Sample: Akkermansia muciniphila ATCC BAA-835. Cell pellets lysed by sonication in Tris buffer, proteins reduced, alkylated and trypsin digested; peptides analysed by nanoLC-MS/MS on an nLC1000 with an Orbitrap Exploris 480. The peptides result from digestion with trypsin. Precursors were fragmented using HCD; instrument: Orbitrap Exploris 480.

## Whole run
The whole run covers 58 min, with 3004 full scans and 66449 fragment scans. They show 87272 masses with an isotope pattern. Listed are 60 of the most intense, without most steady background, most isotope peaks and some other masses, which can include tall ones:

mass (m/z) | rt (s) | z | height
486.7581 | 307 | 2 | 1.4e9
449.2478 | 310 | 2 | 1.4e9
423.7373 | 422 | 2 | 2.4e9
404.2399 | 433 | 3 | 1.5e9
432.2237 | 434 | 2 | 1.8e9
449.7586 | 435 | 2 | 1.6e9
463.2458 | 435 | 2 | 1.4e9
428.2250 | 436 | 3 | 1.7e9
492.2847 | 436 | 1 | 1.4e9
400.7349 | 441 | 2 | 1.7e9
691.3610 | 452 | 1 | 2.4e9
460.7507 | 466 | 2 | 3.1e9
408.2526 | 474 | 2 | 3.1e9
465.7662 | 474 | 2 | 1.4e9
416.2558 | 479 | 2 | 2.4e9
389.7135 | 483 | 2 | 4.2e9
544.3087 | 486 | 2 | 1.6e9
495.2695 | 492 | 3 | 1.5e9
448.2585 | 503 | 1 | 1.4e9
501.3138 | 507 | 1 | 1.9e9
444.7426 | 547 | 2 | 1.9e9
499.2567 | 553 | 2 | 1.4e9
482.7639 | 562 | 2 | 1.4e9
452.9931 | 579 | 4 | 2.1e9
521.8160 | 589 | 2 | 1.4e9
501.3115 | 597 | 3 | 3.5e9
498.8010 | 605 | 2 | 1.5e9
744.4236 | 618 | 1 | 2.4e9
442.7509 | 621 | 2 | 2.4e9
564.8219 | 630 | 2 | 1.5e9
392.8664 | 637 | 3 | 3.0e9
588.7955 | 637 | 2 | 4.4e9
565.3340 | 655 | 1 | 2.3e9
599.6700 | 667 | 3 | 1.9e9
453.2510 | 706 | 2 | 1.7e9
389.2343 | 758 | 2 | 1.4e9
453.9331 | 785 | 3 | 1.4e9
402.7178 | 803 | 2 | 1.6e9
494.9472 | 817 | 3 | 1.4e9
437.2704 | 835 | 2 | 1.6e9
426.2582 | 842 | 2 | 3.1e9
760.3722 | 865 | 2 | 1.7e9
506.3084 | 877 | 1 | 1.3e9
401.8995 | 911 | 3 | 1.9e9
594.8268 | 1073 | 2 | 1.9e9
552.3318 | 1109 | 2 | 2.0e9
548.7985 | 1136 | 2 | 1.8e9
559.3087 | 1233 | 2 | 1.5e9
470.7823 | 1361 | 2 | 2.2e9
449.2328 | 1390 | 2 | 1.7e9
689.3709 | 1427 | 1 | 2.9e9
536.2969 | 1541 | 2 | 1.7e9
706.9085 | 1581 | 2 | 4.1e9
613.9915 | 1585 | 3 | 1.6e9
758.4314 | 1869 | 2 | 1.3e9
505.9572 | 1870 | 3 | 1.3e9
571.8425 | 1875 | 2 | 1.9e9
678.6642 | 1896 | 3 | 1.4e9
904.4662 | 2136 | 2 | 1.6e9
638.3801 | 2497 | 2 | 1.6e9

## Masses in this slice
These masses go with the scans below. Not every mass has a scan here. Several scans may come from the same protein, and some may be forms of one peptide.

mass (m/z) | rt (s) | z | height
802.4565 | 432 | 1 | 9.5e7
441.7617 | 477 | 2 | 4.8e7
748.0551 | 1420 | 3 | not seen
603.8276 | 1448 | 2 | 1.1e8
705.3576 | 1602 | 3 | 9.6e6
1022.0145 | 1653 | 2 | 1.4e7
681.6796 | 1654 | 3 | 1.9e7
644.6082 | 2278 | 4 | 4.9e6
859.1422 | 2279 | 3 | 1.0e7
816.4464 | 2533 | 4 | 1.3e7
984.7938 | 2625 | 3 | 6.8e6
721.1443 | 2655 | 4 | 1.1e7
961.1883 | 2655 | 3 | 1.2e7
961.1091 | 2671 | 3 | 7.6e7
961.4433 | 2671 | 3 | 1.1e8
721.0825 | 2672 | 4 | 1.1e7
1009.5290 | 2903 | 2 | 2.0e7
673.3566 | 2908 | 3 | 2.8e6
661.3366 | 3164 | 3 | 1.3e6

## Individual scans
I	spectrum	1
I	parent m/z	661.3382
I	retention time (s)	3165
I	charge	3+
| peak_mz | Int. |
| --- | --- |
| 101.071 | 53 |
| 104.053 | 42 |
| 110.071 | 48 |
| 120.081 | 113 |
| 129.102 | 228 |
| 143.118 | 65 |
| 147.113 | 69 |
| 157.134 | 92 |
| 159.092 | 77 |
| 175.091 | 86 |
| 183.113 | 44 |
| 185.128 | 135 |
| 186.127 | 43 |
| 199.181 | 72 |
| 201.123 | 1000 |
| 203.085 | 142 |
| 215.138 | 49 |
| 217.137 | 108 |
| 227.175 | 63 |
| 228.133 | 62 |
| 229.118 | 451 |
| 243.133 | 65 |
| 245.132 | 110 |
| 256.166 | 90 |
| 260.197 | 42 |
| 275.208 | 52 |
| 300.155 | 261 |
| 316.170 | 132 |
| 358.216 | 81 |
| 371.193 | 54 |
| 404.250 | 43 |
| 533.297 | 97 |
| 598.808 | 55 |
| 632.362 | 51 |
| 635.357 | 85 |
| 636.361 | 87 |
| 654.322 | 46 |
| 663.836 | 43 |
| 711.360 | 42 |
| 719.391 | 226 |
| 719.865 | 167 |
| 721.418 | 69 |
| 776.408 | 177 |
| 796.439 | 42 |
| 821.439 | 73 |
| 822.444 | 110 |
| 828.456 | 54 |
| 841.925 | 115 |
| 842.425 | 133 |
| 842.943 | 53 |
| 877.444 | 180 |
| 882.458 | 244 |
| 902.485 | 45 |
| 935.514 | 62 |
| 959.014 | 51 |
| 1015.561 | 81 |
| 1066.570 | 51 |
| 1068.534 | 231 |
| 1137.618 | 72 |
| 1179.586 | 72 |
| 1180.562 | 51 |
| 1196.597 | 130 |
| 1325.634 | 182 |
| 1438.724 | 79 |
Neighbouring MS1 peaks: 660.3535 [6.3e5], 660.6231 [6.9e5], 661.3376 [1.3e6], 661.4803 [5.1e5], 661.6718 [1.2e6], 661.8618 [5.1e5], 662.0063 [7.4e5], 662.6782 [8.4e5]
Identified fragments:
  101.071 Q immonium
  104.053 M immonium
  129.102 y1-H2O
  147.113 y1
  157.134 internal LA-CO
  159.092 W immonium
  175.091 internal AM-CO
  185.128 internal LA
  199.181 internal LL-CO
  201.123 a2
  203.085 internal AM
  215.138 internal LE-CO
  217.137 internal ML-CO
  227.175 internal LL
  229.118 b2
  243.133 internal LE
  245.132 internal ML
  275.208 y2
  300.155 b3
  316.170 internal LAM
  358.216 internal MLL
  371.193 internal LEQ
  404.250 y3
  533.297 y4
  598.808 y9 2+
  632.362 y5
  654.322 y10-H2O 2+
  711.360 y11-NH3 2+
  719.391 y6
  719.865 y11 2+
  776.408 y12 2+
  841.925 y13 2+
  842.425 y13 2+ M+1
  877.444 y14 2+
  882.458 y7
  1068.534 y8
  1196.597 y9
  1325.634 y10
  1438.724 y11
First choice: DLAMLLEQWYSVEEKK
How sure: near certain, 99%
Source protein: Ribonuclease G (CXT95_07450, A0A2N8I1Y1)

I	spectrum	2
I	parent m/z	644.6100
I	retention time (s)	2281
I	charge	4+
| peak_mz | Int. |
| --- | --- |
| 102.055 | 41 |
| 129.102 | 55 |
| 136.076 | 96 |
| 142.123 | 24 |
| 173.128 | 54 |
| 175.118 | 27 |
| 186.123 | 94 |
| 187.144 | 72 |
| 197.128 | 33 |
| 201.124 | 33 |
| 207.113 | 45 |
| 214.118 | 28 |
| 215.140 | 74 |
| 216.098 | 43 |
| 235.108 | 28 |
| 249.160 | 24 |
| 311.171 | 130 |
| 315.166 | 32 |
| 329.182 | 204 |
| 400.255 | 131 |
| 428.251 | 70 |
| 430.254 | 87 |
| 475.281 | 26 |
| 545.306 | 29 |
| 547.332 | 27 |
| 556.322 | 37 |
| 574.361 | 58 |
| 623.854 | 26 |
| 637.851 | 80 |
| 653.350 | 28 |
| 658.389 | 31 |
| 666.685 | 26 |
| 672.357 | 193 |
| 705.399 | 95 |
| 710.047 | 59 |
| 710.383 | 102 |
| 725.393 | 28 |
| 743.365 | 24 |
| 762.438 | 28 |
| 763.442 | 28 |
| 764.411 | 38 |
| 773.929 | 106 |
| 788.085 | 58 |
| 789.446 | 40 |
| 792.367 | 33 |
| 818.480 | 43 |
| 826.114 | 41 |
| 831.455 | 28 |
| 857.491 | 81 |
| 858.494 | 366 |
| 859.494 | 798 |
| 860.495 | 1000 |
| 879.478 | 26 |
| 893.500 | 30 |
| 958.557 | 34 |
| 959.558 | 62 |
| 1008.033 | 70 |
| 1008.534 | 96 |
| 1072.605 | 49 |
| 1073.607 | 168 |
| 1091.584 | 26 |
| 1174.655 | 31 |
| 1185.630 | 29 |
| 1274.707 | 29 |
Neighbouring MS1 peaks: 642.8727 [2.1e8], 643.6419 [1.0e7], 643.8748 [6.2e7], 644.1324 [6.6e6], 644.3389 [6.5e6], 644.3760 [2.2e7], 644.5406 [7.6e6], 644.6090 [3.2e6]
Identified fragments:
  102.055 E immonium
  129.102 y1-H2O
  136.076 Y immonium
  475.281 y4
  556.322 b10 2+
  574.361 y5
  637.851 b11 2+
  705.399 y6
  762.438 b14-H2O 2+
  789.446 y14 2+
  818.480 y7
  879.478 b16 2+
  1091.584 y10
  1274.707 b11
First choice: KITSKDIPDIYPIGSEIMVQVTK
How sure: very likely, 90%
Source protein: Ribonuclease G (CXT95_07450, A0A2N8I1Y1)

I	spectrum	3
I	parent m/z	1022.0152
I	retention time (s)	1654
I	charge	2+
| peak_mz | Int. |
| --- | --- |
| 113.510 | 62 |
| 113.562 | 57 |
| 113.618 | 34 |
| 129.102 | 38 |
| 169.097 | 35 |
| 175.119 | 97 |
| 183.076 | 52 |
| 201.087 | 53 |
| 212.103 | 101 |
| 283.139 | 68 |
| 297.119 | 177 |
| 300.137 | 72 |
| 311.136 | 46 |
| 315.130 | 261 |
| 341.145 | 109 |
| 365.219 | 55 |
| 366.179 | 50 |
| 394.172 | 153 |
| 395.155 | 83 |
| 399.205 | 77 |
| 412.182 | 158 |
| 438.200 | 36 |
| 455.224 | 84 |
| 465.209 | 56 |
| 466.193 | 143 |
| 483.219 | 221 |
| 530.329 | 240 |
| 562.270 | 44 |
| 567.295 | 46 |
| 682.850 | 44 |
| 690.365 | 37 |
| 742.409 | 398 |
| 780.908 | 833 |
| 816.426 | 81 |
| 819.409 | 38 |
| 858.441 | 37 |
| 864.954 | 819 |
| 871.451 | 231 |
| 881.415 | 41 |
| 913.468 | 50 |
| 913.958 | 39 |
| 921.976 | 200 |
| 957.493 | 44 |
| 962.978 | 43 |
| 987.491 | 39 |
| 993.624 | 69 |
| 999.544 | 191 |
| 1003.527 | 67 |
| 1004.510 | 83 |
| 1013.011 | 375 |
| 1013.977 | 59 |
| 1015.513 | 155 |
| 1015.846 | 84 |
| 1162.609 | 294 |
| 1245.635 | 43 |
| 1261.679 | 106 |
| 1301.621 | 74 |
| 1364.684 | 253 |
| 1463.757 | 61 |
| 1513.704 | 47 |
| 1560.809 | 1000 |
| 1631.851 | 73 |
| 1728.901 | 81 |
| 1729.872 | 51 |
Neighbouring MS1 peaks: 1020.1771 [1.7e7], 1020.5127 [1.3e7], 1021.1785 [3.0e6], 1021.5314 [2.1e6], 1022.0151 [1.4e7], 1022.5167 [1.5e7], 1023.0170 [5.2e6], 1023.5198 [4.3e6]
Identified fragments:
  169.097 internal PA
  175.119 y1
  183.076 b2-H2O
  201.087 b2
  212.103 internal NP
  283.139 internal ANP
  297.119 b3-H2O
  300.137 internal PVC
  315.130 b3
  365.219 internal PAPV
  394.172 b4-H2O
  395.155 b4-NH3
  399.205 internal PVCV
  412.182 b4
  455.224 a5
  465.209 b5-H2O
  466.193 b5-NH3
  483.219 b5
  530.329 y4
  562.270 internal PVCVY
  567.295 internal PAPVCV
  682.850 y11 2+
  690.365 internal PVCVYK
  742.409 y6
  780.908 y13 2+
  816.426 y14 2+
  864.954 y15 2+
  871.451 y7
  881.415 b9
  913.468 y16-NH3 2+
  921.976 y16 2+
  957.493 y17 2+
  999.544 y8
  1013.011 parent-H2O 2+
  1162.609 y9
  1261.679 y10
  1301.621 b12
  1364.684 y11
  1463.757 y12
  1513.704 b14
  1560.809 y13
  1631.851 y14
  1728.901 y15
First choice: EANPAPVCVYKEPDLIER
How sure: near certain, 99%
Source protein: Ribonuclease G (CXT95_07450, A0A2N8I1Y1)

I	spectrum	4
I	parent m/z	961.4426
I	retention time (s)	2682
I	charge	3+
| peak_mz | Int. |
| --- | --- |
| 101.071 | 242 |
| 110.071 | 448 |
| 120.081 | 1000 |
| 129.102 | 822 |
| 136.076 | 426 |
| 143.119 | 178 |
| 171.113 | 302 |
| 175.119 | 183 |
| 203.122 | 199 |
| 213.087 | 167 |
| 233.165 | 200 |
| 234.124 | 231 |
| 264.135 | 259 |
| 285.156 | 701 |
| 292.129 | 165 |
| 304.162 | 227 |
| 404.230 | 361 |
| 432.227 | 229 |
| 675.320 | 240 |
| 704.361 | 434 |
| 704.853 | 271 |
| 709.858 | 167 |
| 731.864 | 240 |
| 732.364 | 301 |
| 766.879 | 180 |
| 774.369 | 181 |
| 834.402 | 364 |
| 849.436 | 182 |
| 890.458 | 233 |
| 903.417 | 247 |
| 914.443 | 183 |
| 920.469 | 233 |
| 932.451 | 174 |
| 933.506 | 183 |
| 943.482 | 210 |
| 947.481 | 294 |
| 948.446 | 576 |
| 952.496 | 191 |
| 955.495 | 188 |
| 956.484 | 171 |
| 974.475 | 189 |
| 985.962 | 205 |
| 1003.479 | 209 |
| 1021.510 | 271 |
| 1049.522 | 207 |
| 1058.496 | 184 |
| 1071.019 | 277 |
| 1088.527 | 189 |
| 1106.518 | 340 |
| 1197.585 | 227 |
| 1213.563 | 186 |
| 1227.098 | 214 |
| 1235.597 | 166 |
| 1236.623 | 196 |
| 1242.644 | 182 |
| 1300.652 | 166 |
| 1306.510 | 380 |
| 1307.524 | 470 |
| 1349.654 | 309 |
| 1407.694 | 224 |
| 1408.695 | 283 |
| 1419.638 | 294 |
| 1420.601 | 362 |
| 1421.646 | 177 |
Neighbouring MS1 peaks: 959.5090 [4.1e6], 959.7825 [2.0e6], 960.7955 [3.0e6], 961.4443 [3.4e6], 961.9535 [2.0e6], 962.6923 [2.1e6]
Identified fragments:
  110.071 H immonium
  120.081 F immonium
  175.119 y1
  675.320 b12 2+
  704.361 b6
  731.864 b13 2+
  732.364 b13 2+ M+1
  774.369 y6
  903.417 b8-NH3
  920.469 b8
  1003.479 b9-H2O
  1021.510 b9
  1235.597 b11
  1307.524 y11
  1349.654 b12
  1420.601 y12
First choice: TARDFLTDTVDNIICDDAETTEHMR
How sure: very likely, 90%
Source protein: Ribonuclease G (CXT95_07450, A0A2N8I1Y1) (or a close relative)

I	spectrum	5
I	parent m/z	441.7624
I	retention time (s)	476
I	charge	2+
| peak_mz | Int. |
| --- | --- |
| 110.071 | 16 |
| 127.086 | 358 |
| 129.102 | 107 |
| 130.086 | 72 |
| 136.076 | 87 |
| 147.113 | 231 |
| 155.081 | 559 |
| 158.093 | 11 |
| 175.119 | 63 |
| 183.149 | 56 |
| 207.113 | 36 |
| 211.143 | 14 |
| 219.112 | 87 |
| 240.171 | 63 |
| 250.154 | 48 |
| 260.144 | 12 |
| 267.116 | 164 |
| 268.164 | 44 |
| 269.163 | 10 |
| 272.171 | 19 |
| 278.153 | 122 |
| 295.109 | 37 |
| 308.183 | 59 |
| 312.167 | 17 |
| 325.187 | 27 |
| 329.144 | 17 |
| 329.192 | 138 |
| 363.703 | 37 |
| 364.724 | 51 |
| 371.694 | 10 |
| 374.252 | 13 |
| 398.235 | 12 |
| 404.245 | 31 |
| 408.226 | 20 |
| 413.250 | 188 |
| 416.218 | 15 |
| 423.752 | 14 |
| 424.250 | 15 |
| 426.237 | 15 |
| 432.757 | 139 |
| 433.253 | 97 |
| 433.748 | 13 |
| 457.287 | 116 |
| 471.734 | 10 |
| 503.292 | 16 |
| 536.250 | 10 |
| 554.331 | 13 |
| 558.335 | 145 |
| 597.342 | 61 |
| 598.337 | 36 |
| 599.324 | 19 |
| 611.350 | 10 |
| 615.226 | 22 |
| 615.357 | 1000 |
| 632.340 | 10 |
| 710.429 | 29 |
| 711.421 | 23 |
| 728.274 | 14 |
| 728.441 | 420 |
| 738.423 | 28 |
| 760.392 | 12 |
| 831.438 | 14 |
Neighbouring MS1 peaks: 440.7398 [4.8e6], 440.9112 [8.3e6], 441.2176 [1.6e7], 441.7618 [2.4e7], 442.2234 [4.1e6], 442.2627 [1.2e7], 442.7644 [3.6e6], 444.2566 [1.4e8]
Identified fragments:
  127.086 a2
  155.081 b2
  158.093 y1-NH3
  175.119 y1
  183.149 internal PI-CO
  211.143 internal PI
  240.171 a3
  250.154 b3-H2O
  268.164 b3
  272.171 y2
  308.183 y6 2+
  312.167 y3-NH3
  325.187 b4
  329.192 y3
  364.724 y7 2+
  404.245 y8-H2O 2+
  408.226 b5-H2O
  413.250 y8 2+
  426.237 b5
  432.757 parent-H2O 2+
  457.287 y4
  554.331 b6
  558.335 y5
  597.342 y6-H2O
  598.337 y6-NH3
  611.350 b7
  615.357 y6
  710.429 y7-H2O
  711.421 y7-NH3
  728.441 y7
First choice: GPIGTKGPR
How sure: near certain, 99%
Source protein: Ribonuclease G (CXT95_07450, A0A2N8I1Y1)

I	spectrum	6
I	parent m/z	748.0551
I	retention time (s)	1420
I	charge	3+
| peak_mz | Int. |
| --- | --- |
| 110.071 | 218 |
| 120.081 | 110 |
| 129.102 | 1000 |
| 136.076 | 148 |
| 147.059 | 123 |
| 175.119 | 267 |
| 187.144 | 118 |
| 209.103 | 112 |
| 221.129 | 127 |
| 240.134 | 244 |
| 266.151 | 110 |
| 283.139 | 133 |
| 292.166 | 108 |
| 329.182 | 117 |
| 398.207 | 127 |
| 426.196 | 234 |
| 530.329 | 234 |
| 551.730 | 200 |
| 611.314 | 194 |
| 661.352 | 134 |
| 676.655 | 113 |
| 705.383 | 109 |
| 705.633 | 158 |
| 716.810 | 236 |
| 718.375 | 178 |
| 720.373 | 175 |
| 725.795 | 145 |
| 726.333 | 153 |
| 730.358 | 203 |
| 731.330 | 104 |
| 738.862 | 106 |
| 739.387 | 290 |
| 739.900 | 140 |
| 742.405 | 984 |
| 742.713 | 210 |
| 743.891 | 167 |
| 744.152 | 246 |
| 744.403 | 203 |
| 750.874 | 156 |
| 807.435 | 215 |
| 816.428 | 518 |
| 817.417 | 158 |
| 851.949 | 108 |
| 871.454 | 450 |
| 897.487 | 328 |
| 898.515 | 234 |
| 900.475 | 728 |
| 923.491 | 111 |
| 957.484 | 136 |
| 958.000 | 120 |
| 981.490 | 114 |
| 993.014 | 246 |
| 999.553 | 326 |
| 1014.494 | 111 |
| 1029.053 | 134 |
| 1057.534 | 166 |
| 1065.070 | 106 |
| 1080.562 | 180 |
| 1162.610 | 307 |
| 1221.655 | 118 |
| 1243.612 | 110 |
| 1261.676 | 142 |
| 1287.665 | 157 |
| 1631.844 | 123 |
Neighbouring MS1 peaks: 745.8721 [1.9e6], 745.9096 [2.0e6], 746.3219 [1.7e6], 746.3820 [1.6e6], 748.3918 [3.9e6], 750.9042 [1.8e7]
Compared with scan 3, the neutral mass is about 199.13 Da heavier. Recurring here: scan 3's y1, y4, y6, y7, y8, y9 and y10. Shifted by that mass: scan 3's b4 to 611.314 (b6 here), b9 to 1080.562 (b10 here).
Identified fragments:
  136.076 Y immonium
  175.119 y1
  240.134 b2-H2O
  266.151 internal PAP
  283.139 internal ANP
  292.166 internal YK
  329.182 b3
  426.196 b4-NH3
  530.329 y4
  611.314 b6
  718.375 y11 2+
  742.405 y6
  750.874 b13 2+
  807.435 b8
  816.428 y13 2+
  851.949 y14 2+
  871.454 y7
  900.475 y15 2+
  957.484 y16 2+
  981.490 b9
  993.014 y17 2+
  999.553 y8
  1057.534 y18 2+
  1080.562 b10
  1162.610 y9
  1243.612 b11
  1261.676 y10
  1631.844 y13
First choice: KEANPAPVC[+71.0371]VYKEPDLIER
How sure: very likely, 90%
Source protein: Ribonuclease G (CXT95_07450, A0A2N8I1Y1)

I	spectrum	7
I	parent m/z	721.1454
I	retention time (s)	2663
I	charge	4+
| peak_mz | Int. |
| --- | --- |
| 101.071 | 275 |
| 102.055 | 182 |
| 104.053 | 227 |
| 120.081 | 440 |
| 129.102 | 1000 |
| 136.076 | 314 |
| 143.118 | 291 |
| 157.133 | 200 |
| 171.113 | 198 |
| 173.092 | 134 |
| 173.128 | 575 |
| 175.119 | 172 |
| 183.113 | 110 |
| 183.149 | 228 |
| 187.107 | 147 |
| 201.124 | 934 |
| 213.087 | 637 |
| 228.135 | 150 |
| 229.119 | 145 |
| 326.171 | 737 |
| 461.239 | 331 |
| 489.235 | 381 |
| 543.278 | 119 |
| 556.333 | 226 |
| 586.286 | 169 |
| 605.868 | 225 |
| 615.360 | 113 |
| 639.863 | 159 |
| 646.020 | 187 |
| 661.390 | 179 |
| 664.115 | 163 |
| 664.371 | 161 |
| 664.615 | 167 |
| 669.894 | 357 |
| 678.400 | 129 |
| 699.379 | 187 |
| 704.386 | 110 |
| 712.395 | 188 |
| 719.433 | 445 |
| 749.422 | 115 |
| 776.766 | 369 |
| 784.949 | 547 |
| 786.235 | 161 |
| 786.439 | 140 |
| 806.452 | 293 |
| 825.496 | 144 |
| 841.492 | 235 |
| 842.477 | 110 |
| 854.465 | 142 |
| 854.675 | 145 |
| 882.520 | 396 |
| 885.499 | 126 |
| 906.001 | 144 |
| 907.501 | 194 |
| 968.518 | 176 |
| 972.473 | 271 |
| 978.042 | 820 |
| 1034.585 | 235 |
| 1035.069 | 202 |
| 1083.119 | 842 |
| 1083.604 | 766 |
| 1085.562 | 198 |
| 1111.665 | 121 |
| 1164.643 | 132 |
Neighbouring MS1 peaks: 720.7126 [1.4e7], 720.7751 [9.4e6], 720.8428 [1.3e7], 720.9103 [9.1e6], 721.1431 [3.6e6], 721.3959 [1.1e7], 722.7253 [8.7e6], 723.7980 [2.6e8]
Identified fragments:
  101.071 Q immonium
  102.055 E immonium
  104.053 M immonium
  136.076 Y immonium
  143.118 internal IG-CO
  171.113 internal IG
  175.119 y1
  201.124 a2
  213.087 internal PD
  228.135 internal VQ
  229.119 b2
  326.171 b3
  489.235 internal PDIY
  556.333 y11 2+
  586.286 internal PDIYP
  605.868 y12 2+
  615.360 y6
  661.390 y13-NH3 2+
  664.115 y25 4+
  664.371 y25 4+ M+1
  669.894 y13 2+
  719.433 y14 2+
  776.766 y22 3+
  784.949 y15 2+
  825.496 y8
  841.492 y16 2+
  882.520 y9
  978.042 y19 2+
  1034.585 y20 2+
  1083.119 y21 2+
  1111.665 y11
  1164.643 y22 2+
First choice: DIPDIYPIGSEIMVQVTKGPIGTKGPR
How sure: near certain, 99%
Source protein: Ribonuclease G (CXT95_07450, A0A2N8I1Y1)

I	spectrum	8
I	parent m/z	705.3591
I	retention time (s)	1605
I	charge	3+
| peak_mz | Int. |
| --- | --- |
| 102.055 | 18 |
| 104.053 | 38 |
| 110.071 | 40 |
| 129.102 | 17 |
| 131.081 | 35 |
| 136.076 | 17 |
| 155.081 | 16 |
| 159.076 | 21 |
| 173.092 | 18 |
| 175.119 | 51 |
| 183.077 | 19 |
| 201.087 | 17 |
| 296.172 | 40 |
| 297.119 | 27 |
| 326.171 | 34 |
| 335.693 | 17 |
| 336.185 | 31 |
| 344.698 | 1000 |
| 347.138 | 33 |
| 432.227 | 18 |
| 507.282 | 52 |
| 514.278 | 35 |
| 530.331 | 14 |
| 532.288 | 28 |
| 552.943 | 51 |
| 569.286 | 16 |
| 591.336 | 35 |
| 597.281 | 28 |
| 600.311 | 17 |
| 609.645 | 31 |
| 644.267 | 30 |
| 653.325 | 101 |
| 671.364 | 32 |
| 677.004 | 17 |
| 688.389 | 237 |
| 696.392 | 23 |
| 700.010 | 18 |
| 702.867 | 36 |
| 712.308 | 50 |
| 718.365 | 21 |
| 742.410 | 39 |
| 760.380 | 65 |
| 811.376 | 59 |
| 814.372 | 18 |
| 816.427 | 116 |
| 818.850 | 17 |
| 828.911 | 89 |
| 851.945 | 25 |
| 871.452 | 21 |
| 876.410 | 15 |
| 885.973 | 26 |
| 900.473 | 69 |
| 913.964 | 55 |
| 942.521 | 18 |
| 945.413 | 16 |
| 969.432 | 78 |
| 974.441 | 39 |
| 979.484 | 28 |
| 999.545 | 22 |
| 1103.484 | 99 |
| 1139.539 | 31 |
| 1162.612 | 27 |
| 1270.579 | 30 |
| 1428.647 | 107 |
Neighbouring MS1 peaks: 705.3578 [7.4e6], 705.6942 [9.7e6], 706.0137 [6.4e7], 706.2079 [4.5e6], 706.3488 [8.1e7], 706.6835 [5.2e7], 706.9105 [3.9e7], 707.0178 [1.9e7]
Identified fragments:
  102.055 a1
  136.076 Y immonium
  173.092 a2
  175.119 y1
  183.077 b2-H2O
  201.087 b2
  297.119 b3-H2O
  530.331 y4
  718.365 y11 2+
  742.410 y6
  816.427 y13 2+
  851.945 y14 2+
  871.452 y7
  900.473 y15 2+
  999.545 y8
  1162.612 y9
First choice: EANPAPVC[+71.0371]VYKEPDLIER
How sure: toss-up, 40%
Source protein: Ribonuclease G (CXT95_07450, A0A2N8I1Y1), if the peptide is right

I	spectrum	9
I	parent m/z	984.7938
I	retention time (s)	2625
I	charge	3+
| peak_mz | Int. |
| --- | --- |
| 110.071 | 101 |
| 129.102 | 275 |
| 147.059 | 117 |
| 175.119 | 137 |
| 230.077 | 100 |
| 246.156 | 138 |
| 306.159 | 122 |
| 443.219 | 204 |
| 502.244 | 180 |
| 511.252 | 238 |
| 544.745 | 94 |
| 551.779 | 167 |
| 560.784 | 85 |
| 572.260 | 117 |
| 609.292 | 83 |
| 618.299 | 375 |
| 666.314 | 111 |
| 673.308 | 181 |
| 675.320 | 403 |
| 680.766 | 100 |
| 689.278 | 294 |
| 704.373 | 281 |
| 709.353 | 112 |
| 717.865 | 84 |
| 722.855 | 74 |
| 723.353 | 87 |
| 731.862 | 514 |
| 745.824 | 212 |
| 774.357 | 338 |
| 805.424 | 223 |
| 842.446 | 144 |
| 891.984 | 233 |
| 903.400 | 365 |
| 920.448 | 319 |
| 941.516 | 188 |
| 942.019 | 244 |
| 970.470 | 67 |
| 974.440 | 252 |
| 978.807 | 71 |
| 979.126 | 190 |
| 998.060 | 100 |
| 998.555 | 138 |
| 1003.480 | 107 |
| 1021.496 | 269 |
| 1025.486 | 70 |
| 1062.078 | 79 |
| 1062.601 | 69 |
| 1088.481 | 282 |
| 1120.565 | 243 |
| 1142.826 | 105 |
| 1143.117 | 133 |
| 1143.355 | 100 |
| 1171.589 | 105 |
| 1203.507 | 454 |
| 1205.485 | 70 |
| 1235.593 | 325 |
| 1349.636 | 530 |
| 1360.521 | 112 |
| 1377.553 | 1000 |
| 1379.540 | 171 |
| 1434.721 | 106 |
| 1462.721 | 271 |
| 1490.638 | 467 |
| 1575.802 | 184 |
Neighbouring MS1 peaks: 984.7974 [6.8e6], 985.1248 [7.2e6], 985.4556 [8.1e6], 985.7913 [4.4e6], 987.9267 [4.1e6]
Identified fragments:
  110.071 H immonium
  175.119 y1
  230.077 internal DN
  306.159 y2
  443.219 y3
  502.244 b9-H2O 2+
  511.252 b9 2+
  544.745 y9 2+
  551.779 b10-H2O 2+
  560.784 b10 2+
  572.260 y4
  609.292 b11-H2O 2+
  618.299 b11 2+
  666.314 b12-H2O 2+
  673.308 y5
  675.320 b12 2+
  680.766 y11-NH3 2+
  689.278 y11 2+
  704.373 b6
  722.855 b13-H2O 2+
  723.353 b13-NH3 2+
  731.862 b13 2+
  745.824 y12 2+
  774.357 y6
  805.424 b7
  903.400 y7
  920.448 b8
  974.440 y8
  1003.480 b9-H2O
  1021.496 b9
  1025.486 b18 2+
  1088.481 y9
  1120.565 b10
  1203.507 y10
  1235.593 b11
  1349.636 b12
  1360.521 y11-NH3
  1377.553 y11
  1434.721 a13
  1462.721 b13
  1490.638 y12
  1575.802 b14
First choice: TARDFLTDTVDNIIC[+71.0371]DNAETTEHMR
How sure: very likely, 90%
Source protein: Ribonuclease G (CXT95_07450, A0A2N8I1Y1)

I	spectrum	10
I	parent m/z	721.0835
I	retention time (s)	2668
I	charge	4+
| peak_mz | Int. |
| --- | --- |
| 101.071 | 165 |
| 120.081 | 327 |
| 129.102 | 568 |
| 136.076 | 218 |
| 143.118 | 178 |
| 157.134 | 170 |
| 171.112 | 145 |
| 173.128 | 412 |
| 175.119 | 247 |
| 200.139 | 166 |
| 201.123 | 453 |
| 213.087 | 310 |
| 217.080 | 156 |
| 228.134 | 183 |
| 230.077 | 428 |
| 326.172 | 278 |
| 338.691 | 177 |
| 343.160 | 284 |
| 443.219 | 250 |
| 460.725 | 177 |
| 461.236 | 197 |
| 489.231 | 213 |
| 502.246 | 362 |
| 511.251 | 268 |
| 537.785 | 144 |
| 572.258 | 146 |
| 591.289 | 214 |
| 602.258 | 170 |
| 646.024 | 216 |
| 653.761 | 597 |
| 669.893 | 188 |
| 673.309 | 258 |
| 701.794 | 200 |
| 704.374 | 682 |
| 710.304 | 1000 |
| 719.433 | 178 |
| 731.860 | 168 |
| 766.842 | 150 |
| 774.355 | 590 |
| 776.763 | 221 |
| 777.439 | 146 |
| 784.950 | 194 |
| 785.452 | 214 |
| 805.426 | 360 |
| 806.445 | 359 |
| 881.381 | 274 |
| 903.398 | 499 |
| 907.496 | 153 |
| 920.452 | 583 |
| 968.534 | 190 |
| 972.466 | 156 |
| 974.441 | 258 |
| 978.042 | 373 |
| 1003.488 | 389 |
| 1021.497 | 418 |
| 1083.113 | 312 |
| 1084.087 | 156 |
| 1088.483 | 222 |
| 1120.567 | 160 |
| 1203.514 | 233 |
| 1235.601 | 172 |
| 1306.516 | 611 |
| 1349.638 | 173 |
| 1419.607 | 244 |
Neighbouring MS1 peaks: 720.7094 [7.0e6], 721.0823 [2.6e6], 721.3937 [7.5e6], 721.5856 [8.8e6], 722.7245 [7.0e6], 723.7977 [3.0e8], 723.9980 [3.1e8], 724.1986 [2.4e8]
Against scan 9, this peptide measures about 71.05 Da lighter. Recurring here: scan 9's y3, y4, y5, y6, y7, y8, y9 and y10. Moved by the same mass, divided by the ion's charge: scan 9's y11 to 1306.516, y11 2+ to 653.761, y12 to 1419.607, y12 2+ to 710.304.
Identified fragments:
  120.081 F immonium
  173.128 internal TV-CO
  175.119 y1
  200.139 internal NI-CO
  201.123 internal TV
  217.080 internal TD
  228.134 internal NI
  230.077 internal DN
  343.160 internal DNI
  443.219 y3
  460.725 b8 2+
  502.246 b9-H2O 2+
  511.251 b9 2+
  572.258 y4
  591.289 b5
  602.258 y10 2+
  653.761 y11 2+
  673.309 y5
  701.794 y12-NH3 2+
  704.374 b6
  710.304 y12 2+
  731.860 b13 2+
  766.842 y13 2+
  774.355 y6
  805.426 b7
  881.381 y15 2+
  903.398 y7
  920.452 b8
  974.441 y8
  1003.488 b9-H2O
  1021.497 b9
  1088.483 y9
  1120.567 b10
  1203.514 y10
  1235.601 b11
  1306.516 y11
  1349.638 b12
  1419.607 y12
First choice: TARDFLTDTVDNIICDNAETTEHMR
How sure: near certain, 99%
Source protein: Ribonuclease G (CXT95_07450, A0A2N8I1Y1)

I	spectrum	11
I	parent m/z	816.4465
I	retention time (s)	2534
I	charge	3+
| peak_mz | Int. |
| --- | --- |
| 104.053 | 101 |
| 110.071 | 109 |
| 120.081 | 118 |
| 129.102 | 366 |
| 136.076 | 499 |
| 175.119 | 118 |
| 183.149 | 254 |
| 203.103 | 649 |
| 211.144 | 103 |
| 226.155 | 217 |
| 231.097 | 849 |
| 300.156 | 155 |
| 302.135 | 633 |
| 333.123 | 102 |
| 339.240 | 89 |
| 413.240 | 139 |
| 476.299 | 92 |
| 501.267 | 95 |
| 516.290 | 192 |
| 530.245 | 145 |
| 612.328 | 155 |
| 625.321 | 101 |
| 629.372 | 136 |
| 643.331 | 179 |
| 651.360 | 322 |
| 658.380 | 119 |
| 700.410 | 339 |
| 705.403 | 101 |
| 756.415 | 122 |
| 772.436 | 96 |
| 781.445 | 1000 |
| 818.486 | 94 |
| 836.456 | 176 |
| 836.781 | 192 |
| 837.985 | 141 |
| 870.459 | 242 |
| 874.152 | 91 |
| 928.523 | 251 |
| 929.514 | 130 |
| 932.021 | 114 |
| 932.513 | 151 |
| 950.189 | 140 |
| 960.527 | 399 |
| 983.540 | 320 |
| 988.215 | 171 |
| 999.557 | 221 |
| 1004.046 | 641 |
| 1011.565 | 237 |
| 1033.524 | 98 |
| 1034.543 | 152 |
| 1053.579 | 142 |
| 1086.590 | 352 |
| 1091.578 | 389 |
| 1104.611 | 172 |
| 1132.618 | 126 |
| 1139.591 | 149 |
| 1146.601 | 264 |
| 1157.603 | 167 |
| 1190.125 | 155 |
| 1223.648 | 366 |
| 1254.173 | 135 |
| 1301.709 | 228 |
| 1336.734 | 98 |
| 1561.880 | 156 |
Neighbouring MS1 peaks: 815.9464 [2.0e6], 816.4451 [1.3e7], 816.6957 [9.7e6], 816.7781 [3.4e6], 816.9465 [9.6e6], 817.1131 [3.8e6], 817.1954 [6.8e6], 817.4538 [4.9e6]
Against scan 2, this peptide measures about 128.09 Da lighter. The peaks in common include scan 2's y6, y7 and y10. Moved by the same mass: scan 2's b11 to 1146.601 (b10 here).
Identified fragments:
  104.053 M immonium
  129.102 y1-H2O
  136.076 Y immonium
  413.240 b4-NH3
  651.360 y12 2+
  658.380 b6
  705.403 y6
  818.486 y7
  870.459 b8
  929.514 y8-H2O
  983.540 b9
  1034.543 y9
  1091.578 y10
  1146.601 b10
  1301.709 y12
First choice: ITSKDIPDIYPIGSEIMVQVTK
How sure: very likely, 90%
Source protein: Ribonuclease G (CXT95_07450, A0A2N8I1Y1)
Likely also present: TEALDLIKDGTVSGGMIPKIHSAIDALNAGVR, charge 4, m/z 816.44; its peaks: y1 175.119, b2 231.097, b3 302.135, y5 516.290, b5 530.245, y6 629.372, b6 643.331, y7 700.410, b7 756.415, y9 928.523, y10 999.557, y11 1086.590, b11 1157.603, y12 1223.648, y13 1336.734, y15 1561.880

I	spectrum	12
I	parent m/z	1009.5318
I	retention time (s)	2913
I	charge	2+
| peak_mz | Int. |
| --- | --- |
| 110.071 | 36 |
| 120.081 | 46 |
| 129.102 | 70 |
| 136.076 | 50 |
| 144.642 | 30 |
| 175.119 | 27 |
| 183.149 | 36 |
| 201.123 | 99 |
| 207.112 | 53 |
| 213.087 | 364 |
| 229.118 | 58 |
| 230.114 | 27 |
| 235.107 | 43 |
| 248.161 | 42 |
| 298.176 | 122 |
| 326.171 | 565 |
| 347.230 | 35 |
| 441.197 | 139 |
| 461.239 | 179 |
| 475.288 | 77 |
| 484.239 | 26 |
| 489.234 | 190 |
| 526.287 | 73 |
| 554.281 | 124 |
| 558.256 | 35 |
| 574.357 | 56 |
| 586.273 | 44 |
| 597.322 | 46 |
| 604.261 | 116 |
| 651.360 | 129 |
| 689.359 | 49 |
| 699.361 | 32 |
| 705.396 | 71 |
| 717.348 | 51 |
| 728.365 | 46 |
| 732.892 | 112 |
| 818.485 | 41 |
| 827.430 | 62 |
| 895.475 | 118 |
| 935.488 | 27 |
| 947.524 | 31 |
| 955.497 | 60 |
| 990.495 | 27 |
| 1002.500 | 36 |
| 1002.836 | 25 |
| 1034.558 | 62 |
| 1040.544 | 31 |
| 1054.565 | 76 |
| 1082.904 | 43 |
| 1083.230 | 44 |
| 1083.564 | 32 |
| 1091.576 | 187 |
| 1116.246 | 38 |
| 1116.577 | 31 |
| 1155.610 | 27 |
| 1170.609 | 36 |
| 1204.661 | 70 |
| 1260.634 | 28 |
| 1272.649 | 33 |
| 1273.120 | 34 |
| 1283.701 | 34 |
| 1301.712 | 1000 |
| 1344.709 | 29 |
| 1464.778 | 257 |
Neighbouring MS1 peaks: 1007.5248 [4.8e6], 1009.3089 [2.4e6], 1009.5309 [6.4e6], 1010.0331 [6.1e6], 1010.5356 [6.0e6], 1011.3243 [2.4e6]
Relative to scan 11, the neutral mass is about 429.27 Da lighter. The peaks in common include scan 11's y6, y7, y9, y10, y12 and y12 2+. Shifted by that mass: scan 11's b6 to 229.118 (b2 here), b8 to 441.197 (b4 here), b9 to 554.281 (b5 here), b10 to 717.348 (b6 here).
Identified fragments:
  129.102 y1-H2O
  136.076 Y immonium
  201.123 a2
  213.087 internal PD
  229.118 b2
  248.161 y2
  298.176 a3
  326.171 b3
  347.230 y3
  441.197 b4
  475.288 y4
  484.239 internal PIGSE
  489.234 internal PDIY
  526.287 a5
  554.281 b5
  574.357 y5
  597.322 internal PIGSEI
  651.360 y12 2+
  705.396 y6
  717.348 b6
  732.892 y13 2+
  818.485 y7
  895.475 y16 2+
  947.524 y8
  1034.558 y9
  1091.576 y10
  1204.661 y11
  1283.701 y12-H2O
  1301.712 y12
  1464.778 y13
First choice: DIPDIYPIGSEIMVQVTK
How sure: near certain, 99%
Source protein: Ribonuclease G (CXT95_07450, A0A2N8I1Y1)

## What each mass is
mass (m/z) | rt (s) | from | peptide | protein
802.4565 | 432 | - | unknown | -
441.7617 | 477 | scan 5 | GPIGTKGPR | Ribonuclease G (A0A2N8I1Y1)
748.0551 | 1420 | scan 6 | KEANPAPVC[+71.0371]VYKEPDLIER | Ribonuclease G (A0A2N8I1Y1)
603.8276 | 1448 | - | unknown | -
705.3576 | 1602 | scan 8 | EANPAPVC[+71.0371]VYKEPDLIER (only a guess) | Ribonuclease G (A0A2N8I1Y1), if the peptide is right
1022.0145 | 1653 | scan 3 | EANPAPVCVYKEPDLIER | Ribonuclease G (A0A2N8I1Y1)
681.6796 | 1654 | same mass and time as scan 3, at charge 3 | EANPAPVCVYKEPDLIER | Ribonuclease G (A0A2N8I1Y1)
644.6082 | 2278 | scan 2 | KITSKDIPDIYPIGSEIMVQVTK | Ribonuclease G (A0A2N8I1Y1)
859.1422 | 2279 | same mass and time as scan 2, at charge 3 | KITSKDIPDIYPIGSEIMVQVTK | Ribonuclease G (A0A2N8I1Y1)
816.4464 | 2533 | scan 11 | ITSKDIPDIYPIGSEIMVQVTK | Ribonuclease G (A0A2N8I1Y1)
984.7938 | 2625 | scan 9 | TARDFLTDTVDNIIC[+71.0371]DNAETTEHMR | Ribonuclease G (A0A2N8I1Y1)
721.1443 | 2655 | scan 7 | DIPDIYPIGSEIMVQVTKGPIGTKGPR | Ribonuclease G (A0A2N8I1Y1)
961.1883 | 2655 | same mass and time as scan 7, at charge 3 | DIPDIYPIGSEIMVQVTKGPIGTKGPR | Ribonuclease G (A0A2N8I1Y1)
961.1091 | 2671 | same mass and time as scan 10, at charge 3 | TARDFLTDTVDNIICDNAETTEHMR | Ribonuclease G (A0A2N8I1Y1)
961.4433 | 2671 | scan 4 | TARDFLTDTVDNIICDDAETTEHMR | Ribonuclease G (A0A2N8I1Y1) (or a close relative)
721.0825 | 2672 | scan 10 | TARDFLTDTVDNIICDNAETTEHMR | Ribonuclease G (A0A2N8I1Y1)
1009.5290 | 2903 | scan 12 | DIPDIYPIGSEIMVQVTK | Ribonuclease G (A0A2N8I1Y1)
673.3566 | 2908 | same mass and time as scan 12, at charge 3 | DIPDIYPIGSEIMVQVTK | Ribonuclease G (A0A2N8I1Y1)
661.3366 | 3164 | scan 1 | DLAMLLEQWYSVEEKK | Ribonuclease G (A0A2N8I1Y1)

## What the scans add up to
- Scans 1, 2, 3, 4, 5, 6, 7, 9, 10, 11 and 12: 10 peptides of Ribonuclease G (CXT95_07450, A0A2N8I1Y1). These scans cover residues 114-145 and 213-271 of its 531 residues. 1 of the peptides could also come from a close relative. Scan 8 may belong here too.